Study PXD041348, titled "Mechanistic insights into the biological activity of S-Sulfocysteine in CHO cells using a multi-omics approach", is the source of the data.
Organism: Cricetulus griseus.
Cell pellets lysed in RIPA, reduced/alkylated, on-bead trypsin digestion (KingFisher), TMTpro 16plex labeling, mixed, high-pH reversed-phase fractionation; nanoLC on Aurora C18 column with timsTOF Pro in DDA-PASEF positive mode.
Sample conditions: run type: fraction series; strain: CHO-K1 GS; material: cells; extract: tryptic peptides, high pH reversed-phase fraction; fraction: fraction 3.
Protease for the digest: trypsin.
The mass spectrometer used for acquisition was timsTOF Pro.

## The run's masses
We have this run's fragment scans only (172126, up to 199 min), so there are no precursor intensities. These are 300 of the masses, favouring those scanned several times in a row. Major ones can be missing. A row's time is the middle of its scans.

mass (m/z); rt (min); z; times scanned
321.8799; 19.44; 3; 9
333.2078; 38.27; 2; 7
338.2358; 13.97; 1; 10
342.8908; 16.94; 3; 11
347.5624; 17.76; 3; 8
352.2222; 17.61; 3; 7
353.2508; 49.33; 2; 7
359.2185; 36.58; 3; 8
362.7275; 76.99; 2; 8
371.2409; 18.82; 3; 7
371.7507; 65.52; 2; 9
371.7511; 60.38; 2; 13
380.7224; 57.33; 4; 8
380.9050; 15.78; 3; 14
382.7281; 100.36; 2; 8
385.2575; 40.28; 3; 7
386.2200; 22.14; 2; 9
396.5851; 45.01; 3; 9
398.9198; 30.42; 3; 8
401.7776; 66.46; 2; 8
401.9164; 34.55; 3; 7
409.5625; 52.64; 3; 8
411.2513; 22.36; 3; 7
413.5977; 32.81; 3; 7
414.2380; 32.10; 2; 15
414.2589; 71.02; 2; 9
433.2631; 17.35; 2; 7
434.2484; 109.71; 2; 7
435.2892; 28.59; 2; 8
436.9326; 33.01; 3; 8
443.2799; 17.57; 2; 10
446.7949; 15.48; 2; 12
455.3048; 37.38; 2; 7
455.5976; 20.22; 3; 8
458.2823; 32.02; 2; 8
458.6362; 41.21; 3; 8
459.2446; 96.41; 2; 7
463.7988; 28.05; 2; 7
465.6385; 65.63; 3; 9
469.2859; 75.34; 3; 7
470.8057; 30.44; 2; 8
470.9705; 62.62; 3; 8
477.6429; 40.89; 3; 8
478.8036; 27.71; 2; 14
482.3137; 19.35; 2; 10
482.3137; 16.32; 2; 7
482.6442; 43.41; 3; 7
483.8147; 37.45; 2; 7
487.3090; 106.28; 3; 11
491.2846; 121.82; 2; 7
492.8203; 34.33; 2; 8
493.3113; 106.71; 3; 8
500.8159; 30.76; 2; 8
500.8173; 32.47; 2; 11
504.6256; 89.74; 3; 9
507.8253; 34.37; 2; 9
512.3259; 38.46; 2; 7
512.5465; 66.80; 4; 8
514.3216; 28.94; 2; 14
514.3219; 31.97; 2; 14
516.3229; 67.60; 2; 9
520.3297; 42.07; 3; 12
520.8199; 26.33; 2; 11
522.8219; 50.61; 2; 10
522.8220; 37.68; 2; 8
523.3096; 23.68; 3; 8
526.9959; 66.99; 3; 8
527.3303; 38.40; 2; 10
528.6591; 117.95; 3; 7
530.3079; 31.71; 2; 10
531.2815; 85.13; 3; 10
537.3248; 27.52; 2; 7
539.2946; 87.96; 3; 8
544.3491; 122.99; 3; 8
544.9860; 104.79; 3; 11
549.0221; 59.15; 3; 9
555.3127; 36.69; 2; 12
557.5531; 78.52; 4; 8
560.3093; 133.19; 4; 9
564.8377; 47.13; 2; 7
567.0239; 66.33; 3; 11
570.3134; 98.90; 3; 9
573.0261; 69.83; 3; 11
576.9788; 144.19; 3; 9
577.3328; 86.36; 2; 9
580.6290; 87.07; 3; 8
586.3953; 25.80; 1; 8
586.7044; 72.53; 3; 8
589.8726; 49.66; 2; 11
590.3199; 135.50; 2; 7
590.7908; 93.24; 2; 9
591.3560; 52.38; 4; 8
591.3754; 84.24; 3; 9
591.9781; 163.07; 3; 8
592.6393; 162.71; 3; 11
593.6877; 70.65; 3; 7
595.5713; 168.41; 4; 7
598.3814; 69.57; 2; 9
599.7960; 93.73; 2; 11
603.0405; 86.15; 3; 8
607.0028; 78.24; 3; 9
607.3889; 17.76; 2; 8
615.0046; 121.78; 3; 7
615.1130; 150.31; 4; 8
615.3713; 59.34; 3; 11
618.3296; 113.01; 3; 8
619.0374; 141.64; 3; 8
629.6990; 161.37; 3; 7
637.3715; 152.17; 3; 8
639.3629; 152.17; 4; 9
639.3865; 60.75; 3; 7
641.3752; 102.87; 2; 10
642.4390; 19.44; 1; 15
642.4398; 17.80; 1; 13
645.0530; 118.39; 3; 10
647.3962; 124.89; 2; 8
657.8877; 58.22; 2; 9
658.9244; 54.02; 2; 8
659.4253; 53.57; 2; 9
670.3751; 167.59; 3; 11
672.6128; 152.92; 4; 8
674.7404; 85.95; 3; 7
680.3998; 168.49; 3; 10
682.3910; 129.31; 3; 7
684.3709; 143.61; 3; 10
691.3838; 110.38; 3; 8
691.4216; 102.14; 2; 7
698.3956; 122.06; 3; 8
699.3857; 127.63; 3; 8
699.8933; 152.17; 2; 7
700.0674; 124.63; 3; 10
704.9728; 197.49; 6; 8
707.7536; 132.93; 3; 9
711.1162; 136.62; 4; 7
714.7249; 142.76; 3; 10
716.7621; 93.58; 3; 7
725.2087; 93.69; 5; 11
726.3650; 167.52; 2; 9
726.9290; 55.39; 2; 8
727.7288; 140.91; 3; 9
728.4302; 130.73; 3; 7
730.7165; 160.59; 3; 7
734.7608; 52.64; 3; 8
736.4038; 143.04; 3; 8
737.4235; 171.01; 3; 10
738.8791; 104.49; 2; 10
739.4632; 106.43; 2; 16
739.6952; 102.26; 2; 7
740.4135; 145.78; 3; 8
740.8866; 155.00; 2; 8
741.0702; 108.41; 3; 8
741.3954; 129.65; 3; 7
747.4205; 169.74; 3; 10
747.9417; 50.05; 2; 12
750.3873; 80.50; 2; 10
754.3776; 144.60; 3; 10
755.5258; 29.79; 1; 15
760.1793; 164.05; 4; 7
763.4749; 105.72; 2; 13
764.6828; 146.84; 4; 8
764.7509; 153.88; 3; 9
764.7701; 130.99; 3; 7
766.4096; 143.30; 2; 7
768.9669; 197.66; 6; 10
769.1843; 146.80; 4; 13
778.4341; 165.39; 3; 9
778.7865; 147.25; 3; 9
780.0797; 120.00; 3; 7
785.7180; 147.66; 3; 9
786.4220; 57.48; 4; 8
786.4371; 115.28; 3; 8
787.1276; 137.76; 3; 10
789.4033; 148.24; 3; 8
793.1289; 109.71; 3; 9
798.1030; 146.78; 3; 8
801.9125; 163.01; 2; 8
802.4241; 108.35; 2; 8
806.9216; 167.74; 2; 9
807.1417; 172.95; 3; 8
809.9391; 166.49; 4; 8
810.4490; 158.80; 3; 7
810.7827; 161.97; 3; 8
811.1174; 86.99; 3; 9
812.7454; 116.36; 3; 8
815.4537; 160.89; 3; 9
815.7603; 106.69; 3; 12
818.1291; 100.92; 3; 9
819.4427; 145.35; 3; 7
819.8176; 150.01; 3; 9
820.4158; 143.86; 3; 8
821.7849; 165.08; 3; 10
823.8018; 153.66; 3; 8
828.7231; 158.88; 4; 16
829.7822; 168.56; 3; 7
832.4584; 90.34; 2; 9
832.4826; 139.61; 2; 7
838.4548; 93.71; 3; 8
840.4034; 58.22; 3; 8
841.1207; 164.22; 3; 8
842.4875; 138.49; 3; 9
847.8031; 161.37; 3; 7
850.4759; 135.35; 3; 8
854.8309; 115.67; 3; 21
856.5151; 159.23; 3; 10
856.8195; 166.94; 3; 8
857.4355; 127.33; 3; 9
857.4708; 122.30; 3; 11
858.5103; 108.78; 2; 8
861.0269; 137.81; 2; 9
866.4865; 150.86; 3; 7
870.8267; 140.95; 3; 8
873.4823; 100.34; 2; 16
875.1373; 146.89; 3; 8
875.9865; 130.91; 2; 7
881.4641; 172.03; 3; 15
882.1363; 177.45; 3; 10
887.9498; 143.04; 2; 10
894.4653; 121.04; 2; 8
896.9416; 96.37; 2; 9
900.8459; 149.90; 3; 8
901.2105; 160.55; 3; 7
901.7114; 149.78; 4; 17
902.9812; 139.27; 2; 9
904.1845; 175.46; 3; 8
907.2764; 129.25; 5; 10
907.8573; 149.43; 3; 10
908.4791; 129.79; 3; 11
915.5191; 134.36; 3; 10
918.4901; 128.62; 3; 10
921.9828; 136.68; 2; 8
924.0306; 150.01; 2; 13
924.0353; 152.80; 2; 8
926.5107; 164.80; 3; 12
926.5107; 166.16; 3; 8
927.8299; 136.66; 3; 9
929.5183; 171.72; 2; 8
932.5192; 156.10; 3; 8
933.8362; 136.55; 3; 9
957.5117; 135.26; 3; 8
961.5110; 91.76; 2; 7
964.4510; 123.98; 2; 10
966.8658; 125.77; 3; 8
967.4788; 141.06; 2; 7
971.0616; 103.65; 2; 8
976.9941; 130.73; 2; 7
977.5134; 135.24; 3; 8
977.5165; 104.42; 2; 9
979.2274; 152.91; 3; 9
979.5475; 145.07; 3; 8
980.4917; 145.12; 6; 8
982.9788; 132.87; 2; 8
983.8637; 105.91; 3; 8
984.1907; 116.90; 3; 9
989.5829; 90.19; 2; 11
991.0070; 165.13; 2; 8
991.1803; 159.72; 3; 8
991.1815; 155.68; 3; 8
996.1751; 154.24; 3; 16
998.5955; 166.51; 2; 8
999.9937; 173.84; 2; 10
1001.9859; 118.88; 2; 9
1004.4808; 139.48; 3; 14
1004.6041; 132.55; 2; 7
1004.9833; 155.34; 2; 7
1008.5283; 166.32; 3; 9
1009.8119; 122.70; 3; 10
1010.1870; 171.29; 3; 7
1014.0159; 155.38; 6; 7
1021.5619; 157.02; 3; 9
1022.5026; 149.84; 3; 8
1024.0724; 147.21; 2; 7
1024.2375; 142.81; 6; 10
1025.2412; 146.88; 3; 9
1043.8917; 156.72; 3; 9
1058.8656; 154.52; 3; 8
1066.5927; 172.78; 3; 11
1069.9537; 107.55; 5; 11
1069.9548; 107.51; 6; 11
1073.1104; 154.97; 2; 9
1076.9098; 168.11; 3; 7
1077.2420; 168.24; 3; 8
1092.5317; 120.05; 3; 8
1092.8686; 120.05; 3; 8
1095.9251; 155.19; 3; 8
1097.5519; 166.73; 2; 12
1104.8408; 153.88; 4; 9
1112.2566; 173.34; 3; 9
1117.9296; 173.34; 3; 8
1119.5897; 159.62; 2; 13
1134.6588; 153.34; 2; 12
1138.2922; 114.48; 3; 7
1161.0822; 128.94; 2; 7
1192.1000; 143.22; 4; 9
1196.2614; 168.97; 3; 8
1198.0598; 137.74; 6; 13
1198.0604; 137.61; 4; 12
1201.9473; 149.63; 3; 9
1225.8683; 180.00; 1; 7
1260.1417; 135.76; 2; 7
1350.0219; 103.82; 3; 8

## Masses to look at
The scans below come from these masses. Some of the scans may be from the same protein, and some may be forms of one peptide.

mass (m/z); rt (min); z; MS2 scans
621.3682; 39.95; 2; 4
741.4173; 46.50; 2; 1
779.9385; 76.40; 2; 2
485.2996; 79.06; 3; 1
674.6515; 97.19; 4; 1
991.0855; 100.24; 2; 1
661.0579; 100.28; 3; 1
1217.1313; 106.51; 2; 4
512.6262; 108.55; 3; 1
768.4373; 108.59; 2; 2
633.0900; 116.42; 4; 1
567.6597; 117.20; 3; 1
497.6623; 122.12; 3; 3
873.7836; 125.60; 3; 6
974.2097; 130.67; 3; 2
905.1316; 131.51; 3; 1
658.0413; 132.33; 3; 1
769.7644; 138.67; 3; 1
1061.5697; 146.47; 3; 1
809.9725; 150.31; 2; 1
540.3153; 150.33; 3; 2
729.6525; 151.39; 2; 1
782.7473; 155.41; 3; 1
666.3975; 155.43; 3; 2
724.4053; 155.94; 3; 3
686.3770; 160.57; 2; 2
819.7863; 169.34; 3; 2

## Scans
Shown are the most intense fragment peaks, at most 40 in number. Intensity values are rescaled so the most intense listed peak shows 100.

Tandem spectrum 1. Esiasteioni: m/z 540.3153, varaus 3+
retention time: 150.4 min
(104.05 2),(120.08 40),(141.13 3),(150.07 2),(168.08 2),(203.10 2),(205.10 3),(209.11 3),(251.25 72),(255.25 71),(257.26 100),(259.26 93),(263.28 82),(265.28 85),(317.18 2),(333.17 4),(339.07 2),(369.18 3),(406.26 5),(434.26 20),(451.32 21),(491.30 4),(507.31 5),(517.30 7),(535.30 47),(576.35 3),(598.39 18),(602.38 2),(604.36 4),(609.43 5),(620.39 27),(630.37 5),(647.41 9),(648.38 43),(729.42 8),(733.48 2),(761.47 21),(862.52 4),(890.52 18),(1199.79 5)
Matches:
1. (tmtpro)-ETLLEMFK(tmtpro) [almost certain, 99%]
Source protein: threonine--tRNA ligase (Tars1, G3HIQ0)
Annotated peaks: M immonium at 104.05, F immonium at 120.08, a1 at 406.26, b1 at 434.26, y1 at 451.32, a2 at 507.31, b2-H2O at 517.30, b2 at 535.30, y2 at 598.39, a3 at 620.39, b3-H2O at 630.37, b3 at 648.38, y3 at 729.42, a4 at 733.48, b4 at 761.47, a5 at 862.52, b5 at 890.52

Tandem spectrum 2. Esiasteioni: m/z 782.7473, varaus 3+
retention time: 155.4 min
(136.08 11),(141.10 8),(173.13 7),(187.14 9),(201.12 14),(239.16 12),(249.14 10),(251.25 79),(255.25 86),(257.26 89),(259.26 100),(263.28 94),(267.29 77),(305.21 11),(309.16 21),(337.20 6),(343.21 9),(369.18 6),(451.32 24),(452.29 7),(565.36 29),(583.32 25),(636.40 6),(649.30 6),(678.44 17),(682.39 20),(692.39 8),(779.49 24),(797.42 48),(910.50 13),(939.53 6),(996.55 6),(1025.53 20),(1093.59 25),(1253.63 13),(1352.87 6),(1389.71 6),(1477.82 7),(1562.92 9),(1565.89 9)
Matches:
1. (tmtpro)-FMVDIDLDPGC(cam)TLNK(tmtpro) [almost certain, 99%]
Source protein: threonine--tRNA ligase (Tars1, G3HIQ0)
Annotated peaks: tag ion at 305.21, y1 at 451.32, y2 at 565.36, b2 at 583.32, y3 at 678.44, b3 at 682.39, y4 at 779.49, b4 at 797.42, b5 at 910.50, y5 at 939.53, y6 at 996.55, b6 at 1025.53, y7 at 1093.59, b8 at 1253.63, b10-H2O at 1389.71

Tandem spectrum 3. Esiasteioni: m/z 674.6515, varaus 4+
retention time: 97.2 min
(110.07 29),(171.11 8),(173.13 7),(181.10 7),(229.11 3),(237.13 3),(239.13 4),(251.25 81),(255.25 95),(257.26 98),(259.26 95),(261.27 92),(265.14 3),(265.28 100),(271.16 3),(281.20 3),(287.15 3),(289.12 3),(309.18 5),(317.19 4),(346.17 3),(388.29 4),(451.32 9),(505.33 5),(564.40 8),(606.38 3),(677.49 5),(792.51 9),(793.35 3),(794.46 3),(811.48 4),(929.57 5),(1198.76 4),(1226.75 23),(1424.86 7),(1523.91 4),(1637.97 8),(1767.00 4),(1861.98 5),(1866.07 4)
Matches:
1. (tmtpro)-SLTSTK(tmtpro)PTVNEHDLLK(tmtpro) [almost certain, 99%]
Source protein: vesicle-fusing ATPase (Vps4b, A0A8C2MFM1)
Annotated peaks: H immonium at 110.07, y1 at 451.32, b2 at 505.33, y2 at 564.40, b3 at 606.38, y3 at 677.49, y4 at 792.51, b5 at 794.46, y5 at 929.57, a6 at 1198.76, b6 at 1226.75, b8 at 1424.86, b9 at 1523.91, b10 at 1637.97, b11 at 1767.00

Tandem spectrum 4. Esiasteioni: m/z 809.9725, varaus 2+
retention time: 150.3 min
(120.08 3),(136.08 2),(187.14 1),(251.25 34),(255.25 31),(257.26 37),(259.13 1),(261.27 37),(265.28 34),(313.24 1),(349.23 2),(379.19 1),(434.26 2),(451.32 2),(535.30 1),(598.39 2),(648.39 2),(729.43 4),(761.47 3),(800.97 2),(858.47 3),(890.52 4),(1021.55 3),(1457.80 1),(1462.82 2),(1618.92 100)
Same neutral mass as scan 1, at another charge and at about the same time. The peaks in common include that scan's b1, b2, b3, b4, b5, y1, y2 and y3.
Matches:
1. (tmtpro)-ETLLEMFK(tmtpro) [highly likely, 90%]
Source protein: threonine--tRNA ligase (Tars1, G3HIQ0)
Annotated peaks: F immonium at 120.08, b1 at 434.26, y1 at 451.32, b2 at 535.30, y2 at 598.39, b3 at 648.39, y3 at 729.43, b4 at 761.47, precursor-H2O(2+) at 800.97, y4 at 858.47, b5 at 890.52, b6 at 1021.55, precursor at 1618.92

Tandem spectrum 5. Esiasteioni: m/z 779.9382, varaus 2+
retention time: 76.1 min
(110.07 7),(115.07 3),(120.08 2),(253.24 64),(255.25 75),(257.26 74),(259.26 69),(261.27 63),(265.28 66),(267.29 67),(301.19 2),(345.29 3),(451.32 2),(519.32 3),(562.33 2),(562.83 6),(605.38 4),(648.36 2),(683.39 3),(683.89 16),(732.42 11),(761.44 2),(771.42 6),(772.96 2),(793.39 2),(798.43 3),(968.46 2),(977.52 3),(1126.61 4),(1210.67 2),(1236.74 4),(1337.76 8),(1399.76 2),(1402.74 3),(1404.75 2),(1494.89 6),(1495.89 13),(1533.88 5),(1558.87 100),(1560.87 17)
Matches:
1. (tmtpro)-QTNIESMK(tmtpro) [highly likely, 90%]
Source protein: DNA (cytosine-5-)-methyltransferase (A0A8C2MN27)
Annotated peaks: y1 at 451.32, b3 at 648.36, b4 at 761.44, precursor-NH3(2+) at 771.42, y4 at 798.43, b6 at 977.52, y7 at 1126.61, precursor at 1558.87

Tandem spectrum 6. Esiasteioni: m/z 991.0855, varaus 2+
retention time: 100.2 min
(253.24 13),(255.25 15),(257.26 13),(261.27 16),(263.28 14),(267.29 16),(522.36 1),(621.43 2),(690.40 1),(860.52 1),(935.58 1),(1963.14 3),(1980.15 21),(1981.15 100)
Matches:
1. (tmtpro)-GISQGLADNTVVAK(tmtpro) [highly likely, 90%]
Source protein: threonine--tRNA ligase (Tars1, G3HIQ0)
Annotated peaks: y2 at 522.36, y3 at 621.43, b4 at 690.40, b6 at 860.52, y6 at 935.58, precursor at 1981.15

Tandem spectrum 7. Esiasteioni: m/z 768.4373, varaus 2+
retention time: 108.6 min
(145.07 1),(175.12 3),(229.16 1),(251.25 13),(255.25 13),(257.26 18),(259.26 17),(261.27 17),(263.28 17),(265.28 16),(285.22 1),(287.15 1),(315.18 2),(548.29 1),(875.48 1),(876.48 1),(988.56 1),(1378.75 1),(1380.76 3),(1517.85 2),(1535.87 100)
Matches:
1. (tmtpro)-NELSGALTGLTR [highly likely, 90%]
Source protein: threonine--tRNA ligase (Tars1, G3HIQ0)
Annotated peaks: y1 at 175.12, b2 at 548.29, y9 at 875.48, y9 isotope at 876.48, y10 at 988.56

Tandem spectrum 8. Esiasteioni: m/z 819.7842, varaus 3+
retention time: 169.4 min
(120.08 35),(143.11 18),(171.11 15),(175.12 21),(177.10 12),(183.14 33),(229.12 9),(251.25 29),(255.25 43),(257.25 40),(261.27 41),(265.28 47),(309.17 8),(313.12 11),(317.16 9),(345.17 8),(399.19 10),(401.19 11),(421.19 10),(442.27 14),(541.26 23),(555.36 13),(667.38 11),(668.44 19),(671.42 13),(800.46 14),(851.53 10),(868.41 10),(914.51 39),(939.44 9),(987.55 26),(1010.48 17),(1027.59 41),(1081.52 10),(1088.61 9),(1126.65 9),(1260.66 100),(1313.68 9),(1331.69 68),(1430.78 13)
Matches:
1. (tmtpro)-HILGFDTGDAVLNEAAQILR [almost certain, 99%]
Source protein: RNA transcription, translation and transport factor protein (Rtraf, A0A061IJD8)
Annotated peaks: F immonium at 120.08, internal LG at 171.11, y1 at 175.12, b1 at 442.27, b2 at 555.36, b3 at 668.44, y6 at 671.42, y7 at 800.46, y8 at 914.51, b6 at 987.55, y9 at 1027.59, b7 at 1088.61, y10 at 1126.65, b9 at 1260.66, b10-H2O at 1313.68, b10 at 1331.69, b11 at 1430.78

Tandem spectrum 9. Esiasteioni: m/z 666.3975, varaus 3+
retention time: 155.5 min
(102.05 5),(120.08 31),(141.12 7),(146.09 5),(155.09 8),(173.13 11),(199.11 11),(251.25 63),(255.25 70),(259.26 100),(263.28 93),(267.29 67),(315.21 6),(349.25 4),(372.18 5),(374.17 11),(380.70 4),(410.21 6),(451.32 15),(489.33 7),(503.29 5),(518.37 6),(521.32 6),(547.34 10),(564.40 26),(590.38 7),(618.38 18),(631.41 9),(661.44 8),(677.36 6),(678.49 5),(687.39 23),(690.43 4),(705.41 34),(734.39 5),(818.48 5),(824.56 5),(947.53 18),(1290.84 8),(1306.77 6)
Matches:
1. (tmtpro)-ELASLEPEFILK(tmtpro) [almost certain, 99%]
Source protein: Telomerase associated protein 1 (Tep1, A0A8C2M9S0)
Annotated peaks: E immonium at 102.05, F immonium at 120.08, internal PEF at 374.17, y1 at 451.32, b2 at 547.34, y2 at 564.40, a3 at 590.38, b3 at 618.38, b4-H2O at 687.39, b4 at 705.41, b5 at 818.48, y4 at 824.56, b6 at 947.53

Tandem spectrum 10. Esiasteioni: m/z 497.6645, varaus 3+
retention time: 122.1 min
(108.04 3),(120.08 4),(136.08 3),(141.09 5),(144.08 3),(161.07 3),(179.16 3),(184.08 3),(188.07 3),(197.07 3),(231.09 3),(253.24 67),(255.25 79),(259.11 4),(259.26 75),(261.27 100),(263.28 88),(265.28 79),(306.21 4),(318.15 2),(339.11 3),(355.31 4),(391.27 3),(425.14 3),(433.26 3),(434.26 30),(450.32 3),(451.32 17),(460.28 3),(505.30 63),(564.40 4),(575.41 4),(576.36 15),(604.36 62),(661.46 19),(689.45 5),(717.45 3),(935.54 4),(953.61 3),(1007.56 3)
Matches:
1. (tmtpro)-EAVILPIK(tmtpro) [almost certain, 99%]
Source protein: vesicle-fusing ATPase (Vps4b, A0A8C2MFM1)
Annotated peaks: b1 at 434.26, y1 at 451.32, b2 at 505.30, y2 at 564.40, a3 at 576.36, b3 at 604.36, y3 at 661.46, a4 at 689.45, b4 at 717.45

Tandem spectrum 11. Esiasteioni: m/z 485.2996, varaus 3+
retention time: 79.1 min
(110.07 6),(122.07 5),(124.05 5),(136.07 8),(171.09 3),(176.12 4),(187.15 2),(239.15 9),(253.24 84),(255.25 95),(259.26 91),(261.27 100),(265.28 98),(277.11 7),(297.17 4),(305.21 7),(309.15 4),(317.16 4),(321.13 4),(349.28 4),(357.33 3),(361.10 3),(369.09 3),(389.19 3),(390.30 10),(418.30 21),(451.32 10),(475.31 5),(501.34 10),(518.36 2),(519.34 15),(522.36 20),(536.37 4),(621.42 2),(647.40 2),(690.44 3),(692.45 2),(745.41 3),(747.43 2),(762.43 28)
Matches:
1. (tmtpro)-LTQDAVAK(tmtpro) [almost certain, 99%]
Source protein: RNA transcription, translation and transport factor protein (Rtraf, A0A061IJD8)
Annotated peaks: tag ion at 305.21, a1 at 390.30, b1 at 418.30, y1 at 451.32, b2-H2O at 501.34, b2 at 519.34, y2 at 522.36, y3 at 621.42, b3 at 647.40, y4 at 692.45, b4-NH3 at 745.41, b4 at 762.43

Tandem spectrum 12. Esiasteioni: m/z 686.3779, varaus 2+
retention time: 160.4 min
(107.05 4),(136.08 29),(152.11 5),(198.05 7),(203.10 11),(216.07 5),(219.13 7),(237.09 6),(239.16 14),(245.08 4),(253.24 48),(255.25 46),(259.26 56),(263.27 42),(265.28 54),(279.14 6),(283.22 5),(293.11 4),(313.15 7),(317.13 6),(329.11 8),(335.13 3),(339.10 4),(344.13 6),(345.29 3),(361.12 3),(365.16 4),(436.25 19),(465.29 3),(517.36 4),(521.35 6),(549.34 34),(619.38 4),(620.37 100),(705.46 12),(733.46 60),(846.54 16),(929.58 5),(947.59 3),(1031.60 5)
Matches:
1. (tmtpro)-MIAILTENY [almost certain, 98%]
Source protein: threonine--tRNA ligase (Tars1, G3HIQ0)
Annotated peaks: Y immonium at 136.08, b1 at 436.25, b2 at 549.34, b3 at 620.37, a4 at 705.46, b4 at 733.46, b5 at 846.54, b6-H2O at 929.58, b6 at 947.59

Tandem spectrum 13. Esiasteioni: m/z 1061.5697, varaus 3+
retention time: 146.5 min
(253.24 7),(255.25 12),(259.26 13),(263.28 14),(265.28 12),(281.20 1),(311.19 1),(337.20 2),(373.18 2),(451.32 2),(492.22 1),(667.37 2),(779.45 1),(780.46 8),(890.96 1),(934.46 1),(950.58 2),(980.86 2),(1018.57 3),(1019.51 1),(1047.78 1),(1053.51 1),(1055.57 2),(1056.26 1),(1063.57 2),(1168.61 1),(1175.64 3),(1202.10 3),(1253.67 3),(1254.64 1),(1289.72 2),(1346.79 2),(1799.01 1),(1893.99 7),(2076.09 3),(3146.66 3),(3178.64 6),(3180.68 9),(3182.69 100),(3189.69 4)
Matches:
1. (tmtpro)-AQYIPANLNPNDVTLSGC(cam)TDGILK(tmtpro) [about even, 60%]
2. something unlisted [about even, 40%]
Source protein: Telomerase associated protein 1 (Tep1, A0A8C2M9S0), if the peptide is right
Annotated peaks: y1 at 451.32, b3 at 667.37, b4 at 780.46, y6 at 950.58, precursor-H2O(3+) at 1055.57, b9 at 1289.72, y15 at 1893.99, precursor at 3182.69

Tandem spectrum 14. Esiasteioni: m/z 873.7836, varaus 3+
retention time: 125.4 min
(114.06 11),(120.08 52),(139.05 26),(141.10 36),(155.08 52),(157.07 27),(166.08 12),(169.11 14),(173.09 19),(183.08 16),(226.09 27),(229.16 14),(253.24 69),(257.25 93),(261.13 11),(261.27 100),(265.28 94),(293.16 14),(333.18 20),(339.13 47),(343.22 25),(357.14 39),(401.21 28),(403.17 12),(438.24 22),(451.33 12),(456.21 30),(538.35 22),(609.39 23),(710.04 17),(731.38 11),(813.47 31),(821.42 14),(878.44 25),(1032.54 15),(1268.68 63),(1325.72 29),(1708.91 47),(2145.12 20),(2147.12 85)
Matches:
1. (ac)-ASSSVPPATAPSAAGGPGPGFGFASK(tmtpro) [highly likely, 90%]
Source protein: Phosphatidylinositol 5-phosphate 4-kinase type-2 gamma (Pip4k2c, A0A3L7IHK6)
Annotated peaks: b1 at 114.06, F immonium at 120.08, a2 at 173.09, b2-H2O at 183.08, b4-H2O at 357.14, internal PPATA at 438.24, y1 at 451.33, b5-H2O at 456.21, y2 at 538.35, y3 at 609.39, y5 at 813.47, y10 at 1268.68, y11 at 1325.72, y16 at 1708.91

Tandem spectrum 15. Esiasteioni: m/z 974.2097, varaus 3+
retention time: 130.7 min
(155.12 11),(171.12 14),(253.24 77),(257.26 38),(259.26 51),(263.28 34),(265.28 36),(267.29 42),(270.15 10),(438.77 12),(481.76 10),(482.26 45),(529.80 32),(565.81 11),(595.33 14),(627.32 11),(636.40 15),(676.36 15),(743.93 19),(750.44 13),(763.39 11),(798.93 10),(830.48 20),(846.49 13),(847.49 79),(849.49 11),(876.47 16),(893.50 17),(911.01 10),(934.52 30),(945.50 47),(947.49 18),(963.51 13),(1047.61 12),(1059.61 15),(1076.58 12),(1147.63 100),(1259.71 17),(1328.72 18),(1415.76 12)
Matches:
1. (tmtpro)-DQQSLSLAISSPTAVALSPNGQK(tmtpro) [almost certain, 99%]
Source protein: Telomerase associated protein 1 (Tep1, A0A8C2M9S0)
Annotated peaks: y3 at 636.40, b3 at 676.36, y12(2+) at 743.93, y4 at 750.44, b4 at 763.39, y5 at 847.49, b5 at 876.47, y6 at 934.52, b6-H2O at 945.50, b6 at 963.51, y7 at 1047.61, b7 at 1076.58, b8 at 1147.63

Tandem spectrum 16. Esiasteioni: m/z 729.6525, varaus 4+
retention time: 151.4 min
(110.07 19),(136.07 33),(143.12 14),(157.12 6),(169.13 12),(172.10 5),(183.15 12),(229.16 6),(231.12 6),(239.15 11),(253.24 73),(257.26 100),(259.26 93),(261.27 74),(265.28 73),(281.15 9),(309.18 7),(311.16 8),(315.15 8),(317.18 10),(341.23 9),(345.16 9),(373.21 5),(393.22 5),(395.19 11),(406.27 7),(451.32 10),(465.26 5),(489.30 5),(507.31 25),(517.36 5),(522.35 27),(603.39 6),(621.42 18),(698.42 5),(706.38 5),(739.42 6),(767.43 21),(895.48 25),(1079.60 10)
Matches:
1. (tmtpro)-TTPYQIAC(cam)GISQGLADNTVVAK(tmtpro) [highly likely, 90%]
Source protein: threonine--tRNA ligase (Tars1, G3HIQ0)
Annotated peaks: Y immonium at 136.07, y1 at 451.32, b2-H2O at 489.30, b2 at 507.31, y2 at 522.35, y3 at 621.42, a4 at 739.42, b4 at 767.43, b5 at 895.48, b7 at 1079.60

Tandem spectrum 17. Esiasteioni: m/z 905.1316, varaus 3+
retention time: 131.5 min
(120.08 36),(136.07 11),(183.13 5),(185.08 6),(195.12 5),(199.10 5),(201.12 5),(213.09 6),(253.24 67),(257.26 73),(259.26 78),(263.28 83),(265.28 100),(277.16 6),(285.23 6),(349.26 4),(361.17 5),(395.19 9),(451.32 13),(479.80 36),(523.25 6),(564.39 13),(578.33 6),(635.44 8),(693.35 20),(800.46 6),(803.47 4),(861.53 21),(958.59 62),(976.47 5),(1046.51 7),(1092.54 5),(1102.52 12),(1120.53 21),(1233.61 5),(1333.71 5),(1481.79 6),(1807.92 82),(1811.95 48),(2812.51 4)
Matches:
1. (tmtpro)-IC(cam)DPDASGIFQSC(cam)PPEALK(tmtpro) [almost certain, 99%]
Source protein: Telomerase associated protein 1 (Tep1, A0A8C2M9S0)
Annotated peaks: F immonium at 120.08, internal PPEA at 395.19, y1 at 451.32, y6(2+) at 479.80, b2 at 578.33, y3 at 635.44, b3 at 693.35, y5 at 861.53, y6 at 958.59, b6 at 976.47, b8-H2O at 1102.52, b8 at 1120.53, b9 at 1233.61, y9 at 1333.71

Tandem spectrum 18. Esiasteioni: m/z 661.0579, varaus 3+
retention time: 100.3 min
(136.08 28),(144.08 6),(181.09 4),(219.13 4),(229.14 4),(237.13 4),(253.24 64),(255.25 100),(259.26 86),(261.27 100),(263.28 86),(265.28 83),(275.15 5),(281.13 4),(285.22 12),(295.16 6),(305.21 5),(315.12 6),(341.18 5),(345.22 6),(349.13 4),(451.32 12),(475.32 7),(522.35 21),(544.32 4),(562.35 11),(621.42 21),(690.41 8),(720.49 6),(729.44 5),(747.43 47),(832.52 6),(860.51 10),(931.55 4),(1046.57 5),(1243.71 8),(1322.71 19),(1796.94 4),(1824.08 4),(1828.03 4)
Same neutral mass as scan 6, at another charge and at about the same time. Recurring here: scan 6's b4, b6, y2 and y3.
Matches:
1. (tmtpro)-GISQGLADNTVVAK(tmtpro) [almost certain, 99%]
Source protein: threonine--tRNA ligase (Tars1, G3HIQ0)
Annotated peaks: y1 at 451.32, b2 at 475.32, y2 at 522.35, b3 at 562.35, y3 at 621.42, b4 at 690.41, y4 at 720.49, b5 at 747.43, a6 at 832.52, b6 at 860.51, b7 at 931.55, b8 at 1046.57

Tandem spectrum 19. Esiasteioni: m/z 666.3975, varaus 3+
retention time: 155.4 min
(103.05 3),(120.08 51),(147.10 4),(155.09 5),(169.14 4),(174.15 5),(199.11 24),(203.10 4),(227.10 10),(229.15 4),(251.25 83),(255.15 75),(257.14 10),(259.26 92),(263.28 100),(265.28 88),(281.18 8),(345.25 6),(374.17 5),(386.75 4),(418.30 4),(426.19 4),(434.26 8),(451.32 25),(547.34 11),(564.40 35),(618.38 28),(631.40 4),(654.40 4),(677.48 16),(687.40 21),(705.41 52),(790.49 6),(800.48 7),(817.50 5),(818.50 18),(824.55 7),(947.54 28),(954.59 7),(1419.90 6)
The same precursor as scan 9 and at about the same time. Shared peaks include scan 9's b2, b3, b4, b5, b6, y1, y2 and y4.
Matches:
1. (tmtpro)-ELASLEPEFILK(tmtpro) [almost certain, 99%]
Source protein: Telomerase associated protein 1 (Tep1, A0A8C2M9S0)
Annotated peaks: F immonium at 120.08, internal PEF at 374.17, b1 at 434.26, y1 at 451.32, b2 at 547.34, y2 at 564.40, b3 at 618.38, y3 at 677.48, b4-H2O at 687.40, b4 at 705.41, a5 at 790.49, b5-H2O at 800.48, b5 at 818.50, y4 at 824.55, b6 at 947.54

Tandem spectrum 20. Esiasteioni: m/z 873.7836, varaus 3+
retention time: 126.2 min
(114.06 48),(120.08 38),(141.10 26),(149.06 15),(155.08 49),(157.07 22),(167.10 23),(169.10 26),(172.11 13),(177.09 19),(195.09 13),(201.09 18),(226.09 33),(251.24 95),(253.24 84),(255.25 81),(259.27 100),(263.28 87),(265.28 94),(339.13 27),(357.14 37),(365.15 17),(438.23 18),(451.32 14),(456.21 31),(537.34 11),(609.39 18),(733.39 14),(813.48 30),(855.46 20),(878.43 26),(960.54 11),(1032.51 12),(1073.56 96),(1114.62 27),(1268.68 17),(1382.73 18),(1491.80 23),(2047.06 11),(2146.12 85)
The same precursor as scan 14. The peaks in common include scan 14's b1, y3, y5 and y10.
Matches:
1. (ac)-ASSSVPPATAPSAAGGPGPGFGFASK(tmtpro) [highly likely, 90%]
Source protein: Phosphatidylinositol 5-phosphate 4-kinase type-2 gamma (Pip4k2c, A0A3L7IHK6)
Annotated peaks: b1 at 114.06, b4-H2O at 357.14, internal PPATA at 438.23, y3 at 609.39, y5 at 813.48, y6 at 960.54, y21(2+) at 1073.56, y8 at 1114.62, y10 at 1268.68, y12 at 1382.73, y21 at 2146.12

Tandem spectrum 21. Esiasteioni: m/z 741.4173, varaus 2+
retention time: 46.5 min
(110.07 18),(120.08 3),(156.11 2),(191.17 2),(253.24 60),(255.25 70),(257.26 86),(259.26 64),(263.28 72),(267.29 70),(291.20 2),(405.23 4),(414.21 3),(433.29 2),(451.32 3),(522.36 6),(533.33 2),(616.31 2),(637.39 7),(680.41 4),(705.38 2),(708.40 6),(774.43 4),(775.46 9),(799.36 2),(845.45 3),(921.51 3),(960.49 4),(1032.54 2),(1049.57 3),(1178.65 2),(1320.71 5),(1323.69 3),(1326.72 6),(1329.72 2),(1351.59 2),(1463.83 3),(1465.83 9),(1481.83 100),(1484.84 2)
Matches:
1. (tmtpro)-QQFHDAK(tmtpro) [highly likely, 90%]
Source protein: threonine--tRNA ligase (Tars1, G3HIQ0)
Annotated peaks: H immonium at 110.07, F immonium at 120.08, y1 at 451.32, y2 at 522.36, a2 at 533.33, y3 at 637.39, a3 at 680.41, b3 at 708.40, y4 at 774.43, b4 at 845.45, y5 at 921.51, b5 at 960.49, y6-NH3 at 1032.54, y6 at 1049.57, precursor at 1481.83

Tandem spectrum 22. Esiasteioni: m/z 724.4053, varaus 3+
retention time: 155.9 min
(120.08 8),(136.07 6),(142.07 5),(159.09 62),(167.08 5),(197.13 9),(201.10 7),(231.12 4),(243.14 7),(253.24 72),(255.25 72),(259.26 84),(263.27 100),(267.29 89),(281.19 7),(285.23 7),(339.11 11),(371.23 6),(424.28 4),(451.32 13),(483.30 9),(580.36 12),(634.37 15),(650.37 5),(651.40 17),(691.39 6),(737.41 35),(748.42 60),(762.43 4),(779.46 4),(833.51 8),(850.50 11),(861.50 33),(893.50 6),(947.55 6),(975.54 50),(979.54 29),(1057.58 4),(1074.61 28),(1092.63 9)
Matches:
1. (tmtpro)-FLGDIEIWNQAEK(tmtpro) [almost certain, 99%]
Source protein: threonine--tRNA ligase (Tars1, G3HIQ0)
Annotated peaks: F immonium at 120.08, W immonium at 159.09, y1 at 451.32, y2 at 580.36, y3-NH3 at 634.37, y3 at 651.40, b4 at 737.41, y4-NH3 at 762.43, y4 at 779.46, b5 at 850.50, y5 at 893.50, b6 at 979.54, b7-H2O at 1074.61, b7 at 1092.63

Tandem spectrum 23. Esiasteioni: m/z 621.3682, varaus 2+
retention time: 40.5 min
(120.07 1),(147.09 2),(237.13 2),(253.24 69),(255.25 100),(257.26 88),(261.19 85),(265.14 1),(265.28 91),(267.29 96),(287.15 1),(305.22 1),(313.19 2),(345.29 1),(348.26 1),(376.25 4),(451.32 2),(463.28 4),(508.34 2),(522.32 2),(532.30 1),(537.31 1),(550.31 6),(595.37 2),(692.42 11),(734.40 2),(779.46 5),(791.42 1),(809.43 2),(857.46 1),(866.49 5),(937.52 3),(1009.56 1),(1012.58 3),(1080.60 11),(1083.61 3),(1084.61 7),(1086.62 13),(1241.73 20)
Matches:
1. (tmtpro)-ASSPSGK(tmtpro) [highly likely, 90%]
Source protein: threonine--tRNA ligase (Tars1, G3HIQ0)
Annotated peaks: a1 at 348.26, b1 at 376.25, y1 at 451.32, b2 at 463.28, y2 at 508.34, a3 at 522.32, b3-H2O at 532.30, b3 at 550.31, y3 at 595.37, y4 at 692.42, b5 at 734.40, y5 at 779.46, b6 at 791.42, y6 at 866.49, precursor at 1241.73

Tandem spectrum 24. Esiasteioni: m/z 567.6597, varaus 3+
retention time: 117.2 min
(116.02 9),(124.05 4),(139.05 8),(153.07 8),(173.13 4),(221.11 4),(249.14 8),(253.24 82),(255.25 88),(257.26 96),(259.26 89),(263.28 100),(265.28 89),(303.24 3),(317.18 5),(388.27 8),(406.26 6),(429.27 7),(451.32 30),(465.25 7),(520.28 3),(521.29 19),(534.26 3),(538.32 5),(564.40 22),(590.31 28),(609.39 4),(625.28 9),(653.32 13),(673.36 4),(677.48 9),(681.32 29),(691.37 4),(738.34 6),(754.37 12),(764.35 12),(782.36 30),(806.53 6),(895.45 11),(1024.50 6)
Matches:
1. (tmtpro)-TDC(cam)TLELLK(tmtpro) [almost certain, 99%]
Source protein: threonine--tRNA ligase (Tars1, G3HIQ0)
Annotated peaks: b1 at 406.26, y1 at 451.32, b2 at 521.29, y2 at 564.40, a3 at 653.32, y3 at 677.48, b3 at 681.32, a4 at 754.37, b4-H2O at 764.35, b4 at 782.36, y4 at 806.53, b5 at 895.45, b6 at 1024.50

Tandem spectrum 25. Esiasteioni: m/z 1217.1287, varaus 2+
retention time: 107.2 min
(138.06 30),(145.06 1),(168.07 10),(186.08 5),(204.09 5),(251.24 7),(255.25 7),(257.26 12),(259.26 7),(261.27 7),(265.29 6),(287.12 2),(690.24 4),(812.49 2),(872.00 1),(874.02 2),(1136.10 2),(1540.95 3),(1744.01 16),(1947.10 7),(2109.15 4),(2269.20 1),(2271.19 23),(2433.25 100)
Matches: not identified

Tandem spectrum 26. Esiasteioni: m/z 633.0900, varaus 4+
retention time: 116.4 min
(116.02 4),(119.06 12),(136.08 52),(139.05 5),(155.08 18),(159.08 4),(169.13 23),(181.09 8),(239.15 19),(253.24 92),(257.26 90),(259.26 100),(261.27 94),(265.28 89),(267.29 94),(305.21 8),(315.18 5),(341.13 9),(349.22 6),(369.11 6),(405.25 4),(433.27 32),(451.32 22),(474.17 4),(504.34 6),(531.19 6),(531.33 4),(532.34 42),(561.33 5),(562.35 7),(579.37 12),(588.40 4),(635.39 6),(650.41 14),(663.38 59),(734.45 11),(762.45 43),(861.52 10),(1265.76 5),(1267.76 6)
Matches:
1. (tmtpro)-QVMVVPVGPTC(cam)DEYAQK(tmtpro) [almost certain, 99%]
Source protein: threonine--tRNA ligase (Tars1, G3HIQ0)
Annotated peaks: Y immonium at 136.08, tag ion at 305.21, b1 at 433.27, y1 at 451.32, a2 at 504.34, b2 at 532.34, y2-NH3 at 562.35, y2 at 579.37, a3 at 635.39, y3 at 650.41, b3 at 663.38, a4 at 734.45, b4 at 762.45, b5 at 861.52

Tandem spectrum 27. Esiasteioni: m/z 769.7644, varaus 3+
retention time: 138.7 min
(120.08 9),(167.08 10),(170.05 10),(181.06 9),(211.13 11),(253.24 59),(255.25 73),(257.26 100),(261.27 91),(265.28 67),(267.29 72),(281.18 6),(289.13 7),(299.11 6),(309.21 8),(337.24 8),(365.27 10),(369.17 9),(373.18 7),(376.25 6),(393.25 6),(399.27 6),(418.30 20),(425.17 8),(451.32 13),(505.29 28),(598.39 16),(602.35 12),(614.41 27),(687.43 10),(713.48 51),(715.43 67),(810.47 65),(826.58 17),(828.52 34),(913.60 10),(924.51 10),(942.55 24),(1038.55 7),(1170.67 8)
Matches:
1. (tmtpro)-AEPLINLDVNNPDFK(tmtpro) [almost certain, 99%]
Source protein: RNA transcription, translation and transport factor protein (Rtraf, A0A061IJD8)
Annotated peaks: F immonium at 120.08, b1 at 376.25, y1 at 451.32, b2 at 505.29, y2 at 598.39, b3 at 602.35, a4 at 687.43, b4 at 715.43, y4 at 810.47, b5 at 828.52, y5 at 924.51, b6 at 942.55, y6 at 1038.55, b8 at 1170.67

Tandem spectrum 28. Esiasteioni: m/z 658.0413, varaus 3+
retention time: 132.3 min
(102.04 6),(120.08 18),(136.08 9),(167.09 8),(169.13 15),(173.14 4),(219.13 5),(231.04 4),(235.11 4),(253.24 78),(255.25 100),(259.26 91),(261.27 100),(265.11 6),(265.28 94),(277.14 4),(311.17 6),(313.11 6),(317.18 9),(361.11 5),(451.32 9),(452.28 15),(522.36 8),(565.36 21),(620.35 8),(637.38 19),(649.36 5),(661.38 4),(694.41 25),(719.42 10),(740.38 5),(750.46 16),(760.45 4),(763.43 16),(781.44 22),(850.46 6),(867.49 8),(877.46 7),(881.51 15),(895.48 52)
Matches:
1. (tmtpro)-FLESNPVMIDAK(tmtpro) [almost certain, 99%]
Source protein: DNA (cytosine-5-)-methyltransferase (A0A8C2MN27)
Annotated peaks: F immonium at 120.08, y1 at 451.32, b1 at 452.28, y2 at 522.36, b2 at 565.36, y3-NH3 at 620.35, y3 at 637.38, b3 at 694.41, y4 at 750.46, b4-H2O at 763.43, b4 at 781.44, a5 at 867.49, b5-H2O at 877.46, y5 at 881.51, b5 at 895.48

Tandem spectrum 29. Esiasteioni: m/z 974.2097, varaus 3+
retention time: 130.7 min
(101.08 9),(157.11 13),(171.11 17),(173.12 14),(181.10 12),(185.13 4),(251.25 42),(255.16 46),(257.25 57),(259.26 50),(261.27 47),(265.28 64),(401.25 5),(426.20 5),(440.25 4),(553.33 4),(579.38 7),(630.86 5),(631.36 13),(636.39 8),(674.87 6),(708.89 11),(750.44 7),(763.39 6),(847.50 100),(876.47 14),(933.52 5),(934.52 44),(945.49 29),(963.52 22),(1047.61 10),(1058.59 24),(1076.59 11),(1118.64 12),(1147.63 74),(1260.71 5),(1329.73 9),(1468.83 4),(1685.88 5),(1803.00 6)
The same precursor as scan 15 and at about the same time. Shared peaks include that scan's b6, b7, b8, y3, y4, y5, y6 and y7.
Matches:
1. (tmtpro)-DQQSLSLAISSPTAVALSPNGQK(tmtpro) [almost certain, 99%]
Source protein: Telomerase associated protein 1 (Tep1, A0A8C2M9S0)
Annotated peaks: internal AV at 171.11, internal PTAVA at 440.25, internal PTAVAL at 553.33, y2 at 579.38, y3 at 636.39, y4 at 750.44, b4 at 763.39, y5 at 847.50, b5 at 876.47, y6 at 934.52, b6-H2O at 945.49, b6 at 963.52, y7 at 1047.61, b7-H2O at 1058.59, b7 at 1076.59, y8 at 1118.64, b8 at 1147.63, b9 at 1260.71, b10-H2O at 1329.73, y12-H2O at 1468.83, b14-H2O at 1685.88, b15 at 1803.00

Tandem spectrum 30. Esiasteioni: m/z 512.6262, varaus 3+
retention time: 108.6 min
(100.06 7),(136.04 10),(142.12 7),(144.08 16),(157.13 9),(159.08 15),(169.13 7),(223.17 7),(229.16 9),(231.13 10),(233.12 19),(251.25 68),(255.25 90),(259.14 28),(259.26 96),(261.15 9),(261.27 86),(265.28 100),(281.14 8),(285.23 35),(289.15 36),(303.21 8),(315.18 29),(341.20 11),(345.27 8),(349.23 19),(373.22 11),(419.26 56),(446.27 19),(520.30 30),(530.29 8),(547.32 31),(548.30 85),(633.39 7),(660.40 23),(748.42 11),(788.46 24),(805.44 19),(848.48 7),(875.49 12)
Matches:
1. (tmtpro)-NELSGALTGLTR [almost certain, 99%]
Source protein: threonine--tRNA ligase (Tars1, G3HIQ0)
Annotated peaks: y2-NH3 at 259.14, b1 at 419.26, y4 at 446.27, a2 at 520.30, b2-H2O at 530.29, y5 at 547.32, b2 at 548.30, a3 at 633.39, y6 at 660.40, b4 at 748.42, y8 at 788.46, b5 at 805.44, y9 at 875.49

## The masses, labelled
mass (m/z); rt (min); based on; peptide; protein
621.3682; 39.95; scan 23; (tmtpro)-ASSPSGK(tmtpro); Tars1
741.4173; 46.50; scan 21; (tmtpro)-QQFHDAK(tmtpro); Tars1
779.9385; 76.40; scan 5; (tmtpro)-QTNIESMK(tmtpro); DNA (cytosine-5-)-methyltransferase (A0A8C2MN27)
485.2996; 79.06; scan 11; (tmtpro)-LTQDAVAK(tmtpro); Rtraf
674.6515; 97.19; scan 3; (tmtpro)-SLTSTK(tmtpro)PTVNEHDLLK(tmtpro); Vps4b
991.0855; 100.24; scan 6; (tmtpro)-GISQGLADNTVVAK(tmtpro); Tars1
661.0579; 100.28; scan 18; (tmtpro)-GISQGLADNTVVAK(tmtpro); Tars1
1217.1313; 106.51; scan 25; unknown; -
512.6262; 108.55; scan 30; (tmtpro)-NELSGALTGLTR; Tars1
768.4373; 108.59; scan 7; (tmtpro)-NELSGALTGLTR; Tars1
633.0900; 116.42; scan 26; (tmtpro)-QVMVVPVGPTC(cam)DEYAQK(tmtpro); Tars1
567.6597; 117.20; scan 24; (tmtpro)-TDC(cam)TLELLK(tmtpro); Tars1
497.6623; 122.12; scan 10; (tmtpro)-EAVILPIK(tmtpro); Vps4b
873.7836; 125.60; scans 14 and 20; (ac)-ASSSVPPATAPSAAGGPGPGFGFASK(tmtpro); Pip4k2c
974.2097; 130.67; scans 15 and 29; (tmtpro)-DQQSLSLAISSPTAVALSPNGQK(tmtpro); Tep1
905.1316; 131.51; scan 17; (tmtpro)-IC(cam)DPDASGIFQSC(cam)PPEALK(tmtpro); Tep1
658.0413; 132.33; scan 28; (tmtpro)-FLESNPVMIDAK(tmtpro); DNA (cytosine-5-)-methyltransferase (A0A8C2MN27)
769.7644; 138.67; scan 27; (tmtpro)-AEPLINLDVNNPDFK(tmtpro); Rtraf
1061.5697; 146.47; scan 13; (tmtpro)-AQYIPANLNPNDVTLSGC(cam)TDGILK(tmtpro) (uncertain); Tep1, if the peptide is right
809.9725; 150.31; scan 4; (tmtpro)-ETLLEMFK(tmtpro); Tars1
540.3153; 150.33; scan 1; (tmtpro)-ETLLEMFK(tmtpro); Tars1
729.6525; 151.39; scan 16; (tmtpro)-TTPYQIAC(cam)GISQGLADNTVVAK(tmtpro); Tars1
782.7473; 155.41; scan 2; (tmtpro)-FMVDIDLDPGC(cam)TLNK(tmtpro); Tars1
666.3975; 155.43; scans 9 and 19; (tmtpro)-ELASLEPEFILK(tmtpro); Tep1
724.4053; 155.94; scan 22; (tmtpro)-FLGDIEIWNQAEK(tmtpro); Tars1
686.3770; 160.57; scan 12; (tmtpro)-MIAILTENY; Tars1
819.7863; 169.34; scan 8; (tmtpro)-HILGFDTGDAVLNEAAQILR; Rtraf

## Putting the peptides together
- Scans 1, 2, 4, 6, 7, 12, 16, 18, 21, 22, 23, 24, 26 and 30: 11 peptides of threonine--tRNA ligase (Tars1, G3HIQ0). These scans cover residues 6-12, 99-120, 134-142, 223-230, 442-453, 504-516, 599-607, 619-635 and 638-659 of its 722 residues.
- Scans 3 and 10: 2 peptides of vesicle-fusing ATPase (Vps4b, A0A8C2MFM1). These scans cover residues 148-155 and 417-432 of its 444 residues.
- Scans 5 and 28: 2 peptides of DNA (cytosine-5-)-methyltransferase (A0A8C2MN27). These scans cover residues 154-161 and 771-782 of its 911 residues.
- Scans 8, 11 and 27: 3 peptides of RNA transcription, translation and transport factor protein (Rtraf, A0A061IJD8). These scans cover residues 117-131, 164-171 and 186-205 of its 244 residues.
- Scans 9, 15, 17, 19 and 29: 3 peptides of Telomerase associated protein 1 (Tep1, A0A8C2M9S0). These scans cover residues 279-290, 1529-1547 and 1669-1691 of its 2622 residues. Scan 13 may belong here too.